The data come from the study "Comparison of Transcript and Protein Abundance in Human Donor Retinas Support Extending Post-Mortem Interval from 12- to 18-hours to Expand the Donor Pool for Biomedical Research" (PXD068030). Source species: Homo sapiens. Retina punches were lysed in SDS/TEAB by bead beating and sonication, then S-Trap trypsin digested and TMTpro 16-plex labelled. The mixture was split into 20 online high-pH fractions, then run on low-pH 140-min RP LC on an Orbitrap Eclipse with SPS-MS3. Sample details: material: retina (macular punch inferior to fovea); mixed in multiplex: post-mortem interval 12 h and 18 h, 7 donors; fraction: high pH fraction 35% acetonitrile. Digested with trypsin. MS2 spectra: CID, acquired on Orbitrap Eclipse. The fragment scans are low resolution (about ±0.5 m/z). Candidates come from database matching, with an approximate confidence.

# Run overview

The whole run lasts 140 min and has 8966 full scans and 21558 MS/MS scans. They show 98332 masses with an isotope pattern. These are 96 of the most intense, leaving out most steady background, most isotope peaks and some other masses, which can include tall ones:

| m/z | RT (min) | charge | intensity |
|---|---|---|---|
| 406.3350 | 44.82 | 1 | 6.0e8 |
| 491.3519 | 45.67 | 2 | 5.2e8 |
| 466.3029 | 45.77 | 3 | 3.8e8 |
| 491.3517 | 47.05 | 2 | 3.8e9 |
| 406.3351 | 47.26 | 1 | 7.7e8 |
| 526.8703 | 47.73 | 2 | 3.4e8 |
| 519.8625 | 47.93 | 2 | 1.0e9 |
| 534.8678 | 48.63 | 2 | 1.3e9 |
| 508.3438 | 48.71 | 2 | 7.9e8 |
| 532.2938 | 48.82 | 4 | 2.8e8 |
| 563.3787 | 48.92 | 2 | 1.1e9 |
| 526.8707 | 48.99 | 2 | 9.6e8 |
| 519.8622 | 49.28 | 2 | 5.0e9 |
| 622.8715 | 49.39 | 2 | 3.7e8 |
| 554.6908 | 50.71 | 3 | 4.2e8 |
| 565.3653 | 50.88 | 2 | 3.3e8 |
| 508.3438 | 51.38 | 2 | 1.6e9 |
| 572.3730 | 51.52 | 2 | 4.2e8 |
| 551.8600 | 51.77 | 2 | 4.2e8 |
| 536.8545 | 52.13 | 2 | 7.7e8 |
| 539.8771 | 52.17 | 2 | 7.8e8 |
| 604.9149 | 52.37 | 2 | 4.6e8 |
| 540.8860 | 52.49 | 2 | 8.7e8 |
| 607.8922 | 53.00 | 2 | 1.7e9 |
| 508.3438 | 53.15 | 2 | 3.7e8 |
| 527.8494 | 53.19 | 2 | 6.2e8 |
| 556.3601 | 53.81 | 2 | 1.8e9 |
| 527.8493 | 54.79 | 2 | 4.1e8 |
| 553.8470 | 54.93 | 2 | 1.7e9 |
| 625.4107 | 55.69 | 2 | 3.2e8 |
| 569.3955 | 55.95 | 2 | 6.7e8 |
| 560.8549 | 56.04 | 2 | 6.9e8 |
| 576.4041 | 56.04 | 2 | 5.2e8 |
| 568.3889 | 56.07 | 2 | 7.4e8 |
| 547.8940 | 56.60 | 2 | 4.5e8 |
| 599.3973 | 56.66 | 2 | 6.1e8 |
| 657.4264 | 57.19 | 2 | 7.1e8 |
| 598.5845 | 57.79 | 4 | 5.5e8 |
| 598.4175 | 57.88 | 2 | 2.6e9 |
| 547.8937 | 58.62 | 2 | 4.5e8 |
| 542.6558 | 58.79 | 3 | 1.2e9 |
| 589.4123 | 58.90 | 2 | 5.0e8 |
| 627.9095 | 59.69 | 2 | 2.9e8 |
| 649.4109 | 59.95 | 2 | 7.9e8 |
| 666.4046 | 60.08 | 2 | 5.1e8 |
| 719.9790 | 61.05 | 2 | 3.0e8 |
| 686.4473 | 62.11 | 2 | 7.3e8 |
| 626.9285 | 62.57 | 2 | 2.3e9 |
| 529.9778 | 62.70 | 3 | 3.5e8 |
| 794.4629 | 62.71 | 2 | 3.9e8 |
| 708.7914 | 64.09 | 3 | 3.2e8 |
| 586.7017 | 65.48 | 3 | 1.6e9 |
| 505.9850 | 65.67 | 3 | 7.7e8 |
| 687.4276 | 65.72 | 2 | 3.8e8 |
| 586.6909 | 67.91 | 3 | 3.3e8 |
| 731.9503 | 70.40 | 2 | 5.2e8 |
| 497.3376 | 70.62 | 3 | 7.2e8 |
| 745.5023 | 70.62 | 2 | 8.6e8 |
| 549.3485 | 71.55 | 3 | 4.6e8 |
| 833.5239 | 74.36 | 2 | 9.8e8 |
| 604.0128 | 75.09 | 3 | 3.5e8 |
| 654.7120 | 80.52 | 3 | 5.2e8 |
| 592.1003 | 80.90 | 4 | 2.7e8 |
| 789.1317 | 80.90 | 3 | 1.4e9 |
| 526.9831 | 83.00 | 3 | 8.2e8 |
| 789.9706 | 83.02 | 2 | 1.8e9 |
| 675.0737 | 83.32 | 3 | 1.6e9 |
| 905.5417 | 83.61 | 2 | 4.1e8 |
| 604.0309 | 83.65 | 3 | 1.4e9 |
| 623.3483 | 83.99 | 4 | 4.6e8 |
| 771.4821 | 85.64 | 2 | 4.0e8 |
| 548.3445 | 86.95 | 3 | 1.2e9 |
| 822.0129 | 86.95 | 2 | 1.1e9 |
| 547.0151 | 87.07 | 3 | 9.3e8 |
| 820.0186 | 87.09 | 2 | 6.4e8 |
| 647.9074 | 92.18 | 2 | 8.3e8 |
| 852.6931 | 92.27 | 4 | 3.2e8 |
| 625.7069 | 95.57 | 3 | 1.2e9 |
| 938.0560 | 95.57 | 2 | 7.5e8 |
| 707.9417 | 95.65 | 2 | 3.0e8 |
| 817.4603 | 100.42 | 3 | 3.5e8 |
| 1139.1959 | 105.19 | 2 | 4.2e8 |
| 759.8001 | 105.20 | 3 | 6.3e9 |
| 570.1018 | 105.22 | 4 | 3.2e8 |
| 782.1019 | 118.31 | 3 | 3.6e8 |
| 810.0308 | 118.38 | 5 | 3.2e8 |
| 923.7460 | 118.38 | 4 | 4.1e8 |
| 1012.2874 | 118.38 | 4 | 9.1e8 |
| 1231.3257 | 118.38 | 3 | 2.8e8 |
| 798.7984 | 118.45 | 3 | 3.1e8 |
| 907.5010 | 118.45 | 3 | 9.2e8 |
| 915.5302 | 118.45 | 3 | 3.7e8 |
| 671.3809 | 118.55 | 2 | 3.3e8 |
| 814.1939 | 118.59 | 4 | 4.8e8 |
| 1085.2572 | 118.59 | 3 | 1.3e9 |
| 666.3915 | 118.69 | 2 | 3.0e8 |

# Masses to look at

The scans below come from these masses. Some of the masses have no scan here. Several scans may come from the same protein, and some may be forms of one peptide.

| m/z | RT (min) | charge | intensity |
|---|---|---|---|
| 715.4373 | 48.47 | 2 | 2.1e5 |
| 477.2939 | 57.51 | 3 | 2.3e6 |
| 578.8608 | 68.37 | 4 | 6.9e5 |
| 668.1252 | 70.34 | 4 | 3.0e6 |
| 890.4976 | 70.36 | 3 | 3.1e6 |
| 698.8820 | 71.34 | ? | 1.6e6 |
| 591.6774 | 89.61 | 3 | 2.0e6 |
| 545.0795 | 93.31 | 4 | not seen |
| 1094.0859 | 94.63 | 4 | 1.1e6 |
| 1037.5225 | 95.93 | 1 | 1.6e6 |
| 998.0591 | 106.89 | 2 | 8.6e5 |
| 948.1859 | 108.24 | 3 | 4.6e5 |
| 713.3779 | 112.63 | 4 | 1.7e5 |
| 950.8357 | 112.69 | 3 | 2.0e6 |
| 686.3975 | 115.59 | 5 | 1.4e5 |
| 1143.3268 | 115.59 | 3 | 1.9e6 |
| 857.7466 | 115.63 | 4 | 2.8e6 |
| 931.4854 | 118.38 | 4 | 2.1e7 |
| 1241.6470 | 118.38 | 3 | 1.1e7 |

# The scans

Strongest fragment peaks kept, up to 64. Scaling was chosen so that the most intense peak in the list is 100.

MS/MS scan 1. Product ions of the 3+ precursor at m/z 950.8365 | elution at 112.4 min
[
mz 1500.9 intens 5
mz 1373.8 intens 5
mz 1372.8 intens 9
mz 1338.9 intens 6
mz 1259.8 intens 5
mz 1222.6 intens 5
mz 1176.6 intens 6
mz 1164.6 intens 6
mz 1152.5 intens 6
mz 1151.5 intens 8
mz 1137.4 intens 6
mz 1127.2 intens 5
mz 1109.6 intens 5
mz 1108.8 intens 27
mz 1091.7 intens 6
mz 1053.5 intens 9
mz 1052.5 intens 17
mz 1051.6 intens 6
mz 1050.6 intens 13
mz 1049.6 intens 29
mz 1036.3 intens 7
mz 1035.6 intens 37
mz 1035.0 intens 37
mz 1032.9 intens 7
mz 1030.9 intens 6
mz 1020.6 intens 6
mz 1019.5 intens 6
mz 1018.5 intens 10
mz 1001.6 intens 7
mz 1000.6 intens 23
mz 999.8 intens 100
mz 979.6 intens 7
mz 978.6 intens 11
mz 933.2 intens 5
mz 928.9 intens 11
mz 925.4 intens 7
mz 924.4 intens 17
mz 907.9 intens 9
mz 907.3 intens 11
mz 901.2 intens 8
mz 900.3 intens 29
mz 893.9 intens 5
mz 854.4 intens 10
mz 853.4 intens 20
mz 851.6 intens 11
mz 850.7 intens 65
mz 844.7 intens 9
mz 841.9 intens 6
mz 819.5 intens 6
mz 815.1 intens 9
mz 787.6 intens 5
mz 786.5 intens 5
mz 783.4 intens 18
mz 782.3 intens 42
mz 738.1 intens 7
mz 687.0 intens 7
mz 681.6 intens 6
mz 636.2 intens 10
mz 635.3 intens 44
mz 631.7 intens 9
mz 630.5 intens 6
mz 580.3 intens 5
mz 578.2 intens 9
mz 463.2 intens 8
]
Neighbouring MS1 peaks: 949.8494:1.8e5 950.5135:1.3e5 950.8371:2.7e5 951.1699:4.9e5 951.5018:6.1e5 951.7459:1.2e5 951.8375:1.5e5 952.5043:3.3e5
Ions assigned: 463.2 is y3 +QC(+57.02)R; 578.2 is y4 +D; 635.3 is y5 +G; 782.3 is y6 +F; 853.4 is y7 +A; 924.4 is y8 +A; 1052.5 is y9 +Q; 1151.5 is y10 +V; 1222.6 is y11 +A; 978.6 is b7; 1049.6 is b8 +A; 1259.8 is b10 +PL; 1372.8 is b11 +L; 1500.9 is b12 +Q; 815.1 is b13²⁺ +Q; 850.7 is b14²⁺ +A; 900.3 is b15²⁺ +V; 999.8 is b17²⁺ +QA; 1035.0 is b18²⁺ +A; 1108.8 is b19²⁺ +F; 1338.9 is b23²⁺; 907.3 is y8-NH3; 636.2 is y5 isotope; 783.4 is y6 isotope; 854.4 is y7 isotope; 925.4 is y8 isotope; 979.6 is b7 isotope; 1050.6 is b8 isotope; 1053.5 is y9 isotope; 1152.5 is y10 isotope; 1373.8 is b11 isotope
Proposed peptide: (+304.21)-LVGGFAEAPLLQQAVQAAFGDQC(+57.02)R
Posterior probability: 99%

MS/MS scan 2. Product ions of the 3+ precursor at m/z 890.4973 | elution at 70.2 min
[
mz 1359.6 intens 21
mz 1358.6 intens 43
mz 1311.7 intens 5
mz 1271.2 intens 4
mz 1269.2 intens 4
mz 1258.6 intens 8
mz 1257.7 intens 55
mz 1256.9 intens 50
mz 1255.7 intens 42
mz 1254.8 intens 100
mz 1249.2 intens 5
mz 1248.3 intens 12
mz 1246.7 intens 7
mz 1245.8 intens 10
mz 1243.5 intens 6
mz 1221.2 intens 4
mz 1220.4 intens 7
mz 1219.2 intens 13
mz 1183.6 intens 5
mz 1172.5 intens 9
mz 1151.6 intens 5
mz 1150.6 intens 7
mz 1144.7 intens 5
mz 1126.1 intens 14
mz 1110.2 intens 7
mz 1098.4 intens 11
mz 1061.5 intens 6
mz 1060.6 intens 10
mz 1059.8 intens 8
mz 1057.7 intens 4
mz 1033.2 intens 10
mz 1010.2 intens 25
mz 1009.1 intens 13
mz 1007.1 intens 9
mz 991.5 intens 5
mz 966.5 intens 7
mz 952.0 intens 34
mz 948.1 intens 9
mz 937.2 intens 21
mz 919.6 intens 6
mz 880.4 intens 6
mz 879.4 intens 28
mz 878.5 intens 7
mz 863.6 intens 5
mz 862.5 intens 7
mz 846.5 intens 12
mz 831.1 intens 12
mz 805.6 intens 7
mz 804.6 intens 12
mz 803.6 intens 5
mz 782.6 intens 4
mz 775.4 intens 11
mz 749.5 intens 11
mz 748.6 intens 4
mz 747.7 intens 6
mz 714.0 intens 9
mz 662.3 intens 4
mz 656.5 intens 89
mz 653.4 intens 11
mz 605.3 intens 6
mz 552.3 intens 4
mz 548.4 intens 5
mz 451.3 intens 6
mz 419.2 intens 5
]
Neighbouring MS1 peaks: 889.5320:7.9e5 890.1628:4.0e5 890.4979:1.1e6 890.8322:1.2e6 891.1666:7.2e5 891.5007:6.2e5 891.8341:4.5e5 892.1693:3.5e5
Ions assigned: 451.3 is y1 +K(+304.21); 552.3 is y2 +T; 653.4 is y3 +T; 879.4 is y5 +PE; 1311.7 is y6 +K(+304.21); 656.5 is y6²⁺; 714.0 is y7²⁺ +D; 749.5 is y8²⁺ +A; 831.1 is y9²⁺ +Y; 948.1 is y11²⁺ +SF; 1033.2 is y13²⁺ +GL; 1126.1 is y14²⁺ +W; 419.2 is b1 +(+304.21)-N; 605.3 is b2 +W; 662.3 is b3 +G; 775.4 is b4 +L; 1172.5 is b7 +SFY; 1243.5 is b8 +A; 1358.6 is b9 +D; 1009.1 is b12²⁺ +K(+304.21)PE; 1059.8 is b13²⁺ +T; 1110.2 is b14²⁺ +T; 991.5 is b6-H2O; 880.4 is y5 isotope; 1359.6 is b9 isotope
Proposed peptide: (+304.21)-NWGLSFYADK(+304.21)PETTK(+304.21)
Posterior probability: 99%

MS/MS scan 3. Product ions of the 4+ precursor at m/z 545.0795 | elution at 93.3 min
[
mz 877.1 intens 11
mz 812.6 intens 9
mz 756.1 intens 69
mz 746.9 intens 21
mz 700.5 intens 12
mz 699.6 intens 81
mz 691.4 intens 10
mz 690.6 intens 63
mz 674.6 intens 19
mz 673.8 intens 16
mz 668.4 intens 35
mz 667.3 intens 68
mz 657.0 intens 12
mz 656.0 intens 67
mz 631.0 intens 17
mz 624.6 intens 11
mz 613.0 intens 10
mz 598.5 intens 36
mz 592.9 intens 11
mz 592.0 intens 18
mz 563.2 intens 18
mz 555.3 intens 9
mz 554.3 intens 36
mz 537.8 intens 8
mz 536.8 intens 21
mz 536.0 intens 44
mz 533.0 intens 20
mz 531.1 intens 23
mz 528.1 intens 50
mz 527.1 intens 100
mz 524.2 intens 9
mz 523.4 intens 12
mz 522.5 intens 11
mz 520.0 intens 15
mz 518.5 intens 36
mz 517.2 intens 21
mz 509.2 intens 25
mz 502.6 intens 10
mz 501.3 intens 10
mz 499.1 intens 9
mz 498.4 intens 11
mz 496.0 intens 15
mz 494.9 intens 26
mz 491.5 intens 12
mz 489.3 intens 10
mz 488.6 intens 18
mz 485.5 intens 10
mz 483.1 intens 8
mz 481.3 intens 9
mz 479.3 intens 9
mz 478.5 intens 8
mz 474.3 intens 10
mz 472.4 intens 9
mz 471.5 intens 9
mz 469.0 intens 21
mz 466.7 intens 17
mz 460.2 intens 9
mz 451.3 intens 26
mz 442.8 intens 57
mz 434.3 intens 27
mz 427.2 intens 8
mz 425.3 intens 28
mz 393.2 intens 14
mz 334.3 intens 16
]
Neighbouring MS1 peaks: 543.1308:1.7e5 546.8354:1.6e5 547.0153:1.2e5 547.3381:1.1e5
Ions assigned: 425.3 is y3 +HLR; 554.3 is y4 +E; 667.3 is y5 +I; 434.3 is y7²⁺ +SI; 442.8 is b2²⁺ +(+304.21)-FK(+304.21); 656.0 is b6²⁺; 699.6 is b7²⁺ +S; 756.1 is b8²⁺ +I; 812.6 is b9²⁺ +I; 877.1 is b10²⁺ +E; 690.6 is b7-H2O²⁺; 491.5 is b3²⁺ or y8²⁺; 555.3 is y4 isotope; 668.4 is y5 isotope
Proposed peptide: (+304.21)-FK(+304.21)PTIDSIIEHLR
Posterior probability: 99%

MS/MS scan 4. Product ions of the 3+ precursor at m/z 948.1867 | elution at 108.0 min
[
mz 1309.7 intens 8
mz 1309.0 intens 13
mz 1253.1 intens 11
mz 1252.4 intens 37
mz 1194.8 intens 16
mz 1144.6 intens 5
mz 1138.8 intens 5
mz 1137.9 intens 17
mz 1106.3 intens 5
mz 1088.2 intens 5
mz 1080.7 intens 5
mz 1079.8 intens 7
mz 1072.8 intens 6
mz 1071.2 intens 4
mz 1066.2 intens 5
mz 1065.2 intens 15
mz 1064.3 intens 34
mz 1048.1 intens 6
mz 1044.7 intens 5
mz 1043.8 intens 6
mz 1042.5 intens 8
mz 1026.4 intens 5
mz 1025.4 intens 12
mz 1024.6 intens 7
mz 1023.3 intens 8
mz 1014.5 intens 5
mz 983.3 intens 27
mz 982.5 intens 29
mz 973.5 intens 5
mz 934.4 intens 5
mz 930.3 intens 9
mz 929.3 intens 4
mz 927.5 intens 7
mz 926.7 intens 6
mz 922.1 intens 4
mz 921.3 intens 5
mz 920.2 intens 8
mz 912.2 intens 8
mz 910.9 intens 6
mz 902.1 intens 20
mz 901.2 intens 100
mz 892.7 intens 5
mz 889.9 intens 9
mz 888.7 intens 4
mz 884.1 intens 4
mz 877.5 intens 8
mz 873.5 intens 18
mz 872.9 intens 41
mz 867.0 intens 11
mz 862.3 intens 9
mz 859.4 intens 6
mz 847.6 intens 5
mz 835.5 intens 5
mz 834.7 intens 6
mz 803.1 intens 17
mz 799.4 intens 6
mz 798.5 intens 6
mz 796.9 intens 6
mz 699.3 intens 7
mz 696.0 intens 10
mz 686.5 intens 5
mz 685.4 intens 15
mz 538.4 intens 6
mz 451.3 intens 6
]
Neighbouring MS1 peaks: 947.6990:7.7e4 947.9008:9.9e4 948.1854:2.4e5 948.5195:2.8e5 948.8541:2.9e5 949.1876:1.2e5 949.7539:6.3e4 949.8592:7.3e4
Ions assigned: 451.3 is y1 +K(+304.21); 538.4 is y2 +S; 685.4 is y3 +F; 798.5 is y4 +I; 926.7 is y5 +Q; 696.0 is y9²⁺; 803.1 is y11²⁺ +TL; 901.2 is y13²⁺ +PV; 982.5 is y14²⁺ +Y; 1064.3 is y15²⁺ +Y; 1137.9 is y16²⁺ +M(+15.99); 1194.8 is y17²⁺ +N; 1252.4 is y18²⁺ +D; 1309.0 is y19²⁺ +I; 872.9 is y19³⁺; 1042.5 is b8; 1079.8 is b18²⁺; 862.3 is b7-NH3; 1025.4 is b8-NH3; 686.5 is y3 isotope; 1026.4 is b8-NH3 isotope
Proposed peptide: IIIDNM(+15.99)YYPVTLDVLHQIFSK(+304.21)
Posterior probability: 99%

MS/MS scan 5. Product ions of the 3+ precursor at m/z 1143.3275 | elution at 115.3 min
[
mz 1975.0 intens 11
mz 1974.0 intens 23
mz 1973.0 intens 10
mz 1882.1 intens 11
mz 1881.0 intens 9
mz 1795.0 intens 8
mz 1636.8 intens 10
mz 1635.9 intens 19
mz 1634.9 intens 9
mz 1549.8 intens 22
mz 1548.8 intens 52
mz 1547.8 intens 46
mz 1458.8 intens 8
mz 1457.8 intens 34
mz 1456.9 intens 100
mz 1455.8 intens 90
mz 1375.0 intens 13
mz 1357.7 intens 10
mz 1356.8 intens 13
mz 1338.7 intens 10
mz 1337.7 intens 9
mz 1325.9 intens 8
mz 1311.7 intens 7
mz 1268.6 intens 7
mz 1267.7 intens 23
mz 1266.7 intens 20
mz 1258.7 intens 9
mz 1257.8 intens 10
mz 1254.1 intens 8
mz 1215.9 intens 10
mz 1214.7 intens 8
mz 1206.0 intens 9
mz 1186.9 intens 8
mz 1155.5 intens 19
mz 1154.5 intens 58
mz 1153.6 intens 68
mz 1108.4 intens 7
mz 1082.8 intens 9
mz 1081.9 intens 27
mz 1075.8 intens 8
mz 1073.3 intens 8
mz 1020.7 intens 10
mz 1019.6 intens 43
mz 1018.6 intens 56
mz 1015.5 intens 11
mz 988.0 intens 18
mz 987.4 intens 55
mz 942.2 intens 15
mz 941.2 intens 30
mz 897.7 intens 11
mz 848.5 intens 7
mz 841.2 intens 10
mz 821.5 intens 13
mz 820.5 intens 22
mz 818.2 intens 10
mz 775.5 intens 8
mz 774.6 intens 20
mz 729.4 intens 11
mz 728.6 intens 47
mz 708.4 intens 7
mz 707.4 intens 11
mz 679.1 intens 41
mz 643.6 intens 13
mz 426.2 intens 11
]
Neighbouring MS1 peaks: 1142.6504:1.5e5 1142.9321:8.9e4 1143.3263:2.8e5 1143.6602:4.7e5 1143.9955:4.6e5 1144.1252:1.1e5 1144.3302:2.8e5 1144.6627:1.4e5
Ions assigned: 729.4 is y9; 1153.6 is y14; 1266.7 is y15 +I; 1337.7 is y16 +A; 1547.8 is y18 +PL; 774.6 is y18²⁺; 1634.9 is y19 +S; 818.2 is y19²⁺; 1973.0 is y23; 987.4 is y23²⁺; 1206.0 is y28²⁺; 848.5 is b5; 1018.6 is b7 +GL; 1214.7 is b9 +PV; 1356.8 is b11 +AA; 679.1 is b11²⁺; 1455.8 is b12 +V; 728.6 is b12²⁺; 897.7 is b16²⁺; 1881.0 is b17 +S; 941.2 is b17²⁺; 1081.9 is b20²⁺ +PLA; 1186.9 is b22²⁺ +IP; 1456.9 is b29²⁺; 1267.7 is b10-H2O; 707.4 is a4; 820.5 is a5; 1257.8 is a10; 1019.6 is b7 isotope; 1154.5 is y14 isotope; 1268.6 is b10-H2O isotope; 1357.7 is b11 isotope; 1548.8 is y18 isotope; 1882.1 is b17 isotope
Proposed peptide: (+304.21)-ETSLLGLPVAAVPGALSPLAIPNAAAAAAAAAAGR
Posterior probability: 90%

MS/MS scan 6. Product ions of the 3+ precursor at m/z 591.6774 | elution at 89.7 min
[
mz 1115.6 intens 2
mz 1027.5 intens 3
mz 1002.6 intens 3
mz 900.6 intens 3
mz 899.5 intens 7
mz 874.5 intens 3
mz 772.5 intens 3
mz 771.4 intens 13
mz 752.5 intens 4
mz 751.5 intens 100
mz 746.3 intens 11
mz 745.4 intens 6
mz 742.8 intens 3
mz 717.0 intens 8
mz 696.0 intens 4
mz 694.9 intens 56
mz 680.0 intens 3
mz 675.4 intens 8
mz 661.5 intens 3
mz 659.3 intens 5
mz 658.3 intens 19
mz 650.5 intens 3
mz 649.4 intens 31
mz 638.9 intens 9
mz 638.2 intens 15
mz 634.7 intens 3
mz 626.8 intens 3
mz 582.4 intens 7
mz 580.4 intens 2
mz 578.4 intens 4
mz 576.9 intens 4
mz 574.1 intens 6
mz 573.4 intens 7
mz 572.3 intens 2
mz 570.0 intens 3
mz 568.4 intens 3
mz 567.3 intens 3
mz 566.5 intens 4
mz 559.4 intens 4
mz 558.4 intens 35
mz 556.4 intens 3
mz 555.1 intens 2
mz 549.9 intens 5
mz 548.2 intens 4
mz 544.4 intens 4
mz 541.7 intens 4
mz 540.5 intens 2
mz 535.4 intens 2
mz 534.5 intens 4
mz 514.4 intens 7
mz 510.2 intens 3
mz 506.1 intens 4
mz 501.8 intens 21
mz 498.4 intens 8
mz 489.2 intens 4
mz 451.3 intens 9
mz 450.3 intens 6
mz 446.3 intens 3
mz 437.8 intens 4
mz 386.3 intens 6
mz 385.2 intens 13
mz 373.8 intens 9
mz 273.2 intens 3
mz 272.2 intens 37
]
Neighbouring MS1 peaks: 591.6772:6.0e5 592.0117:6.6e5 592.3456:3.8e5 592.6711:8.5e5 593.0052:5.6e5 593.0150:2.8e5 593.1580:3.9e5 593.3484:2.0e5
Ions assigned: 272.2 is y2 +PR; 385.2 is y3 +L; 498.4 is y4 +L; 658.3 is y5 +C(+57.02); 771.4 is y6 +L; 899.5 is y7 +Q; 450.3 is y7²⁺; 1027.5 is y8 +Q; 514.4 is y8²⁺; 489.2 is b2 +(+304.21)-LA; 675.4 is b3 +W; 746.3 is b4 +A; 373.8 is b4²⁺; 874.5 is b5 +Q; 1002.6 is b6 +Q; 501.8 is b6²⁺; 1115.6 is b7 +L; 558.4 is b7²⁺; 638.2 is b8²⁺ +C(+57.02); 694.9 is b9²⁺ +L; 751.5 is b10²⁺ +L; 659.3 is y5 isotope; 772.5 is y6 isotope; 900.6 is y7 isotope
Proposed peptide: (+304.21)-LAWAQQLC(+57.02)LLPR
Posterior probability: 99%

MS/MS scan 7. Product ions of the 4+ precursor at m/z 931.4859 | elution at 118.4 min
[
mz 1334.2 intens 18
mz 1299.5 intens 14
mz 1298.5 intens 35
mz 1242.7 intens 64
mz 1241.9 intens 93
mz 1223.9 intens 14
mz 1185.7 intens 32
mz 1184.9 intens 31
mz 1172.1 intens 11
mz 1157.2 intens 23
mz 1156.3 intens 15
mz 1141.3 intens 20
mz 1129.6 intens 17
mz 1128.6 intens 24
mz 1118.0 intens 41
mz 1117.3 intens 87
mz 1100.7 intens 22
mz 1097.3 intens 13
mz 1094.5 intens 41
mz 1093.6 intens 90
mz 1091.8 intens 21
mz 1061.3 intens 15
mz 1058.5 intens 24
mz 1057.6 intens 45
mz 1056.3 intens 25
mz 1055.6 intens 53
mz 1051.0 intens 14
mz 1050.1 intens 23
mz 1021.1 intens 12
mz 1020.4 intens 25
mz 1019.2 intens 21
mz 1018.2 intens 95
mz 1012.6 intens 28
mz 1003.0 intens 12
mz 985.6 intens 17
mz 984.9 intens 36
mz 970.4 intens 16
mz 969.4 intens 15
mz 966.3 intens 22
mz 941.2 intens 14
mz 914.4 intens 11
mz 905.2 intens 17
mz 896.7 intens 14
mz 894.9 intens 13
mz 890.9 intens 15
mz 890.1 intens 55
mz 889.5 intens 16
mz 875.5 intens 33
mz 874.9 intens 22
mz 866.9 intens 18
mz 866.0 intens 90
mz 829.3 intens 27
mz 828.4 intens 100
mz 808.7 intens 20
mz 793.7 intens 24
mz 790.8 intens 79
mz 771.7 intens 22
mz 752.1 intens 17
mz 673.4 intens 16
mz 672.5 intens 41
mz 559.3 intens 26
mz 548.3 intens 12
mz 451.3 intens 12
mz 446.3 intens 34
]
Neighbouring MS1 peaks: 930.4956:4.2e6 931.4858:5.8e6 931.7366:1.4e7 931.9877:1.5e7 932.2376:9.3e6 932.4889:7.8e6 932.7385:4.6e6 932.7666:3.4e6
Ions assigned: 446.3 is y4; 559.3 is y5 +L; 672.5 is y6 +L; 771.7 is y7 +V; 828.4 is y8 +G; 1057.6 is y10 +ND; 1128.6 is y11 +A; 875.5 is y26³⁺; 1100.7 is b6; 941.2 is b14²⁺; 1020.4 is b16²⁺ +GT; 1184.9 is b19²⁺ +C(+57.02)LG; 1298.5 is b21²⁺ +IL; 1334.2 is b22²⁺ +A; 1241.9 is b20²⁺ or y12; 673.4 is y6 isotope; 829.3 is y8 isotope; 1058.5 is y10 isotope; 1129.6 is y11 isotope
Proposed peptide: (+304.21)-LYQVEYAMEAIGHAGTC(+57.02)LGILANDGVLLAAER
Posterior probability: 99%

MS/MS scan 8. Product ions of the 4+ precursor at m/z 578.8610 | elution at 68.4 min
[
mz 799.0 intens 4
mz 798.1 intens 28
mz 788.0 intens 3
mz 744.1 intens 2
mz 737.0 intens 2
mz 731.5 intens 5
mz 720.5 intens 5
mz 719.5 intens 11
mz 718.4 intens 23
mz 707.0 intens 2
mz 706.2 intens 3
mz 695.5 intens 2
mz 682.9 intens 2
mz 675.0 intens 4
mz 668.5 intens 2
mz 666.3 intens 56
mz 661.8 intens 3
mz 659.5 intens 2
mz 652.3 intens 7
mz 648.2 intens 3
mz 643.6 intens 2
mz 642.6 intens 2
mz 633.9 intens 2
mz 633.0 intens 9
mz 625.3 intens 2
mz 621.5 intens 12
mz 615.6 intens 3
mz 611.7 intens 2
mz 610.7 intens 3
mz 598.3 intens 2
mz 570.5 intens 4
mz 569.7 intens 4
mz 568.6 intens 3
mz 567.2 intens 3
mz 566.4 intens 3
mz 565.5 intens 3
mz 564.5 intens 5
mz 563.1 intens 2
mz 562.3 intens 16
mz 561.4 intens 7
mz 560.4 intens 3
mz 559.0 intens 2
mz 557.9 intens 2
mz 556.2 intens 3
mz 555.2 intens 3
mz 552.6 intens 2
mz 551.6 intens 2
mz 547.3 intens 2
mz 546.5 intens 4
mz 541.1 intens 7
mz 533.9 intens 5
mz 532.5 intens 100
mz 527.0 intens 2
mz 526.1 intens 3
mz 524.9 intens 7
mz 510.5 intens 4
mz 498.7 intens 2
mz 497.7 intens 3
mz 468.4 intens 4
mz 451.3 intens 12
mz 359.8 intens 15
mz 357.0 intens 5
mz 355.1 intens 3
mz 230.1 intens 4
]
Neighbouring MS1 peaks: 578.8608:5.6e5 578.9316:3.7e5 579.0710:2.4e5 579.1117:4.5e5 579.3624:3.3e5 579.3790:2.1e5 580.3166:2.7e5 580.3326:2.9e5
Ions assigned: 451.3 is y1 +K(+304.21); 564.5 is y2 +L; 621.5 is y3 +G; 718.4 is y4 +P; 359.8 is y4²⁺; 633.0 is y6²⁺ +NK(+304.21); 798.1 is b8²⁺; 565.5 is y2 isotope; 719.5 is y4 isotope
Proposed peptide: (+304.21)-QLEM(+15.99)ILNK(+304.21)PGLK(+304.21)
Posterior probability: 99%

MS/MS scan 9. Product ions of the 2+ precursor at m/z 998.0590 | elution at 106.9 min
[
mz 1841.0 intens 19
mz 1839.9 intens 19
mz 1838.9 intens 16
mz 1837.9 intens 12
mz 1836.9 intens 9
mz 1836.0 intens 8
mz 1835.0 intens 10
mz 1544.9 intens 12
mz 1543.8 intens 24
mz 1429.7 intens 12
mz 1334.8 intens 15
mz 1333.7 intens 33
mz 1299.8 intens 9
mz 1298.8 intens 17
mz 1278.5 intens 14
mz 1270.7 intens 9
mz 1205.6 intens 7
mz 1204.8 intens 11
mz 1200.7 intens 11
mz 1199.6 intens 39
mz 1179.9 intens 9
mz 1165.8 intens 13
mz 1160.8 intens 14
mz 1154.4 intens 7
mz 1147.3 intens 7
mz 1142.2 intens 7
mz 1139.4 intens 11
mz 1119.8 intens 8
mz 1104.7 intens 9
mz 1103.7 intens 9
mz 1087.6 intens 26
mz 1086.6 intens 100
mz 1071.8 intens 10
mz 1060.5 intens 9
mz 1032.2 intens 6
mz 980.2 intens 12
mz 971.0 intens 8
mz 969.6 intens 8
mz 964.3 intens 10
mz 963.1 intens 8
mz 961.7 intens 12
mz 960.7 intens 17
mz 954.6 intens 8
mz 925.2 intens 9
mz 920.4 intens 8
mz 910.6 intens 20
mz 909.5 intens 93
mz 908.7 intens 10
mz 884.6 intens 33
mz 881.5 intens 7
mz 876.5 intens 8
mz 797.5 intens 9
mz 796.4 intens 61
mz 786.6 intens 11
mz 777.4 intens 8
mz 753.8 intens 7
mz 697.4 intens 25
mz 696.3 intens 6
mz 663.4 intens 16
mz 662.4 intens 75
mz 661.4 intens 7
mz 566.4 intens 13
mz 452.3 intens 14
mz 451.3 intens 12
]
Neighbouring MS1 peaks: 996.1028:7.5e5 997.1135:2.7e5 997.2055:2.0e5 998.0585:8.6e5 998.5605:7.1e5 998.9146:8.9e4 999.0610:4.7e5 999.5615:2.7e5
Ions assigned: 662.4 is y6; 777.4 is y7 +D; 876.5 is y8 +V; 1086.6 is y10 +PL; 1199.6 is y11 +I; 1298.8 is y12 +V; 1429.7 is y13 +M; 1543.8 is y14 +N; 452.3 is b1 +(+304.21)-F; 566.4 is b2 +N; 697.4 is b3 +M; 796.4 is b4 +V; 909.5 is b5 +I; 1119.8 is b7 +PL; 1333.7 is b9 +VD; 881.5 is a5; 663.4 is y6 isotope; 797.5 is b4 isotope; 910.6 is b5 isotope; 1087.6 is y10 isotope; 1200.7 is y11 isotope; 1299.8 is y12 isotope; 1334.8 is b9 isotope; 1544.9 is y14 isotope
Proposed peptide: (+304.21)-FNMVIPLVDGMIVSR
Posterior probability: 99%

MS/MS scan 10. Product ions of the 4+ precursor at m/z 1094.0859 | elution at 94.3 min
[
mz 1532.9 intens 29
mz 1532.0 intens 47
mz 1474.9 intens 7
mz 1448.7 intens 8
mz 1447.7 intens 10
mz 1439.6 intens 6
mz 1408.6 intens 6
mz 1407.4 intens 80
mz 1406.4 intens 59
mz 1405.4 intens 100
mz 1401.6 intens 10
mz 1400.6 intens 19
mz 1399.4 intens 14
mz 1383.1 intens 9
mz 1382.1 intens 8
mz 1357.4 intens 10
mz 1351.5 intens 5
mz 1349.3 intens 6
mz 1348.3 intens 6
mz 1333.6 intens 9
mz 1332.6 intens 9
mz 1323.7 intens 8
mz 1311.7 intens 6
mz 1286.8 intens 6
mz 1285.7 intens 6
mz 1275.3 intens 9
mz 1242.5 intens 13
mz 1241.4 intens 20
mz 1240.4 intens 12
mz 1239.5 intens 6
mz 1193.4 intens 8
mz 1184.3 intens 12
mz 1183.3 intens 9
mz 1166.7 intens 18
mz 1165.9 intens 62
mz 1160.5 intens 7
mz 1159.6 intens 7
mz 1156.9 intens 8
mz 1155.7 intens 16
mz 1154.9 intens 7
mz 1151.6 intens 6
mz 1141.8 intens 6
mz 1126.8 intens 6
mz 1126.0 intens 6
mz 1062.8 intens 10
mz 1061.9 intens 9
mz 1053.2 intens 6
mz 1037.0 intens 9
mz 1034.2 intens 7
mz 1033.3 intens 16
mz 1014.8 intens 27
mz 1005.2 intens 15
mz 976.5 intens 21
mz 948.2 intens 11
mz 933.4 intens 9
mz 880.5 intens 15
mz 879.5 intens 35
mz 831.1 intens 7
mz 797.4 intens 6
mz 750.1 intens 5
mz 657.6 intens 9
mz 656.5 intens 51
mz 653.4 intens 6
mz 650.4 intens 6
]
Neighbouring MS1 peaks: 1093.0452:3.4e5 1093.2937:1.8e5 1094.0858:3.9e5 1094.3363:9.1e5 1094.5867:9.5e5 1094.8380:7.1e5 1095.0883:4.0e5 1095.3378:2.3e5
Relative to scan 2, the neutral mass is about 1703.84 Da heavier. The peaks in common include scan 2's y3, y5, y6, y6²⁺, y9²⁺, y11²⁺, y13²⁺ and y14²⁺.
Ions assigned: 653.4 is y3 +TTK(+304.21); 879.5 is y5 +PE; 1311.7 is y6 +K(+304.21); 656.5 is y6²⁺; 831.1 is y9²⁺ +YAD; 948.2 is y11²⁺ +SF; 1033.3 is y13²⁺ +GL; 1126.0 is y14²⁺ +W; 1183.3 is y15²⁺ +N; 1399.4 is y16²⁺ +K(+304.21); 933.4 is y16³⁺; 976.5 is y17³⁺ +E; 1014.8 is y18³⁺ +D; 1323.7 is y26³⁺; 650.4 is b3 +(+304.21)-TLM; 797.4 is b4 +F; 1332.6 is b9; 1447.7 is b10 +D; 1005.2 is b12²⁺ +EK(+304.21); 1061.9 is b13²⁺ +N; 1240.4 is b16²⁺ +WGL; 1357.4 is b18²⁺ +SF; 1532.0 is b21²⁺ +YAD; 1165.9 is b22³⁺ +K(+304.21); 1348.3 is b18-H2O²⁺; 880.5 is y5 isotope; 1333.6 is b9 isotope; 1448.7 is b10 isotope
Proposed peptide: (+304.21)-TLMFGSYLDDEK(+304.21)NWGLSFYADK(+304.21)PETTK(+304.21)
Posterior probability: 99%

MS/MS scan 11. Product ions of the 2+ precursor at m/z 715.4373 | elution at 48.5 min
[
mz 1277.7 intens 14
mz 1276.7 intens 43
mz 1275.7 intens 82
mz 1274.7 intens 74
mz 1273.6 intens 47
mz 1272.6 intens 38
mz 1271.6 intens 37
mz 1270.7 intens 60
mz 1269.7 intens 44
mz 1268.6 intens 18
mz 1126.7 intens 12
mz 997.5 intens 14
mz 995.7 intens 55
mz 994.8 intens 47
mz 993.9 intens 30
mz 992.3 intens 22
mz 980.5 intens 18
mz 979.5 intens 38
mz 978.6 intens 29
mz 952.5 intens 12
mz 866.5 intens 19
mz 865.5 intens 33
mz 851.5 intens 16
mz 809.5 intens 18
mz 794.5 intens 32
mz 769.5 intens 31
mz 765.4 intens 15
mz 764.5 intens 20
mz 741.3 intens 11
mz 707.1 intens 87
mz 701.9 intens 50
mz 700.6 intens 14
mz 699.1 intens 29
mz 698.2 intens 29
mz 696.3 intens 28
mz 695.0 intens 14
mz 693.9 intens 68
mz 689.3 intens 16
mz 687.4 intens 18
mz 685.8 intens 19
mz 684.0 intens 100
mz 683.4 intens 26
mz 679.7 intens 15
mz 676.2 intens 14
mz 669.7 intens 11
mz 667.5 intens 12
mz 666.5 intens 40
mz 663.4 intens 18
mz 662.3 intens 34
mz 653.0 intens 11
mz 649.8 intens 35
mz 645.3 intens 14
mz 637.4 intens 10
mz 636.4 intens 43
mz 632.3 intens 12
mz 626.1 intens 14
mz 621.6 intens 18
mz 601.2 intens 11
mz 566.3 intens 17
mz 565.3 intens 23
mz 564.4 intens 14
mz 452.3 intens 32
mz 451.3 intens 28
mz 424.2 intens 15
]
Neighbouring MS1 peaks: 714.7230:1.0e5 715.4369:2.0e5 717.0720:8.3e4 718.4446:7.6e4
Ions assigned: 451.3 is y1 +K(+304.21); 666.5 is y3 +SQ; 794.5 is y4 +Q; 865.5 is y5 +A; 978.6 is y6 +L; 452.3 is b1 +(+304.21)-F; 565.3 is b2 +L; 636.4 is b3 +A; 764.5 is b4 +Q; 851.5 is b5 +S; 979.5 is b6 +Q; 424.2 is a1; 637.4 is b3 isotope; 667.5 is y3 isotope; 866.5 is y5 isotope; 980.5 is b6 isotope
Proposed peptide: (+304.21)-FLAQSQK(+304.21)
Posterior probability: 98%

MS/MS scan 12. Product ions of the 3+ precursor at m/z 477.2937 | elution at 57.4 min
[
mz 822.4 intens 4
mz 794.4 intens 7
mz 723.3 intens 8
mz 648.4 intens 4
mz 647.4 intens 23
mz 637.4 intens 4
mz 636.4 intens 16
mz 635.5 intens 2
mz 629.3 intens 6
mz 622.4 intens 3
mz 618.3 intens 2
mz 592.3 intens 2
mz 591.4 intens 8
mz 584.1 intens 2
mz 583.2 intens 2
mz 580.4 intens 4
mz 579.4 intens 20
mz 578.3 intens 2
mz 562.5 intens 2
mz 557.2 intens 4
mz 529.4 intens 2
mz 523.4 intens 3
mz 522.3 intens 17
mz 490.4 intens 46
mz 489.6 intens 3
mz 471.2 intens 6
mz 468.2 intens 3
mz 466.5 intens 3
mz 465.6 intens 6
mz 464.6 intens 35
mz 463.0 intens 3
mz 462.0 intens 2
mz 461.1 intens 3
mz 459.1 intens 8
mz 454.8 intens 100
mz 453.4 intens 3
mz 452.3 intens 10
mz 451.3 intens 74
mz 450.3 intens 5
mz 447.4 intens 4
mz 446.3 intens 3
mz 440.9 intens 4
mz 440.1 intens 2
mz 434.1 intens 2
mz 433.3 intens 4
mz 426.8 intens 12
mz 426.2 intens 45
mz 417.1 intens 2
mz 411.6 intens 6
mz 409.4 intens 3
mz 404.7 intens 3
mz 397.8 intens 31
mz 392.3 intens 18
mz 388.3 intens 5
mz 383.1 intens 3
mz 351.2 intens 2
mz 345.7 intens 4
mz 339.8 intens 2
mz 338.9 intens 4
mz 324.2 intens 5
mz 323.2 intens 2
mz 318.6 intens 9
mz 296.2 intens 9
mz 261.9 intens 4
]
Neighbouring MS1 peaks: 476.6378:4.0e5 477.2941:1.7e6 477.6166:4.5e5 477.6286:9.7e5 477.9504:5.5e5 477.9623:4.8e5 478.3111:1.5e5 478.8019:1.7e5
The same neutral mass as scan 11, in a different charge state, but 9 min later. Shared peaks include scan 11's b3, y1 and y4.
Ions assigned: 451.3 is y1 +K(+304.21); 579.4 is y2 +Q; 794.4 is y4 +QS; 397.8 is y4²⁺; 636.4 is b3 +(+304.21)-FLA; 426.2 is b5²⁺ +QS; 490.4 is b6²⁺ +Q; 580.4 is y2 isotope; 637.4 is b3 isotope
Proposed peptide: (+304.21)-FLAQSQK(+304.21)
Posterior probability: 90%
Close rivals: (+304.21)-AASIFGGAK(+304.21) - 5%
The evidence is split between these peptides.

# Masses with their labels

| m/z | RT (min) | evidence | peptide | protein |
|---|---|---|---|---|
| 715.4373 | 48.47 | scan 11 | (+304.21)-FLAQSQK(+304.21) | VIRMA |
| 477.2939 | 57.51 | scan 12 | (+304.21)-FLAQSQK(+304.21) | VIRMA |
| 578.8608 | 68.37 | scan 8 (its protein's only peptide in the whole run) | (+304.21)-QLEM(+15.99)ILNK(+304.21)PGLK(+304.21) | AKR1C1 (or a close relative) (rests on one peptide) |
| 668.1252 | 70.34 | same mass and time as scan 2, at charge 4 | (+304.21)-NWGLSFYADK(+304.21)PETTK(+304.21) | ORM2 |
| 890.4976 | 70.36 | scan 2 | (+304.21)-NWGLSFYADK(+304.21)PETTK(+304.21) | ORM2 |
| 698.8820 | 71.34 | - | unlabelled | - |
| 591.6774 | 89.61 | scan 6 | (+304.21)-LAWAQQLC(+57.02)LLPR | RALGAPB |
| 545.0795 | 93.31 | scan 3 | (+304.21)-FK(+304.21)PTIDSIIEHLR | HSPA12A |
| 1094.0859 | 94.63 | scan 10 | (+304.21)-TLMFGSYLDDEK(+304.21)NWGLSFYADK(+304.21)PETTK(+304.21) | ORM2 |
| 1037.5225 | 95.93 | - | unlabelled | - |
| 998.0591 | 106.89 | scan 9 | (+304.21)-FNMVIPLVDGMIVSR | RALGAPB |
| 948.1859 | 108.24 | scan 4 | IIIDNM(+15.99)YYPVTLDVLHQIFSK(+304.21) | PTBP2 (or a close relative) |
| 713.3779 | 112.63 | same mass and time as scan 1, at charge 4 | (+304.21)-LVGGFAEAPLLQQAVQAAFGDQC(+57.02)R | HSPA12A |
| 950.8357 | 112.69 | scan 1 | (+304.21)-LVGGFAEAPLLQQAVQAAFGDQC(+57.02)R | HSPA12A |
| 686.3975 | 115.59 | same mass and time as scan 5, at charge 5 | (+304.21)-ETSLLGLPVAAVPGALSPLAIPNAAAAAAAAAAGR | PTBP2 |
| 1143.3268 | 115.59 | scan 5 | (+304.21)-ETSLLGLPVAAVPGALSPLAIPNAAAAAAAAAAGR | PTBP2 |
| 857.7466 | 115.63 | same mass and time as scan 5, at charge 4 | (+304.21)-ETSLLGLPVAAVPGALSPLAIPNAAAAAAAAAAGR | PTBP2 |
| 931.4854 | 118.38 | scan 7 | (+304.21)-LYQVEYAMEAIGHAGTC(+57.02)LGILANDGVLLAAER | PSMA4 |
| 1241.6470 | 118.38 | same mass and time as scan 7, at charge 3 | (+304.21)-LYQVEYAMEAIGHAGTC(+57.02)LGILANDGVLLAAER | PSMA4 |

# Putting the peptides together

- Scans 1 and 3: 2 peptides of Heat shock 70 kDa protein 12A (HSPA12A, O43301). These scans cover residues 452-464 and 480-503 of its 675 residues.
- Scans 2 and 10: 2 peptides of Alpha-1-acid glycoprotein 2 (ORM2, P19652). These scans cover residues 127-153 of its 201 residues.
- Scans 4 and 5: 2 peptides of Isoform 3 of Polypyrimidine tract-binding protein 2 (PTBP2, Q9UKA9-3). These scans cover residues 183-203 and 297-331 of its 537 residues. 1 of the peptides could also come from a close relative.
- Scans 6 and 9: 2 peptides of Ral GTPase-activating protein subunit beta (RALGAPB, Q86X10). These scans cover residues 985-996 and 1413-1427 of its 1494 residues.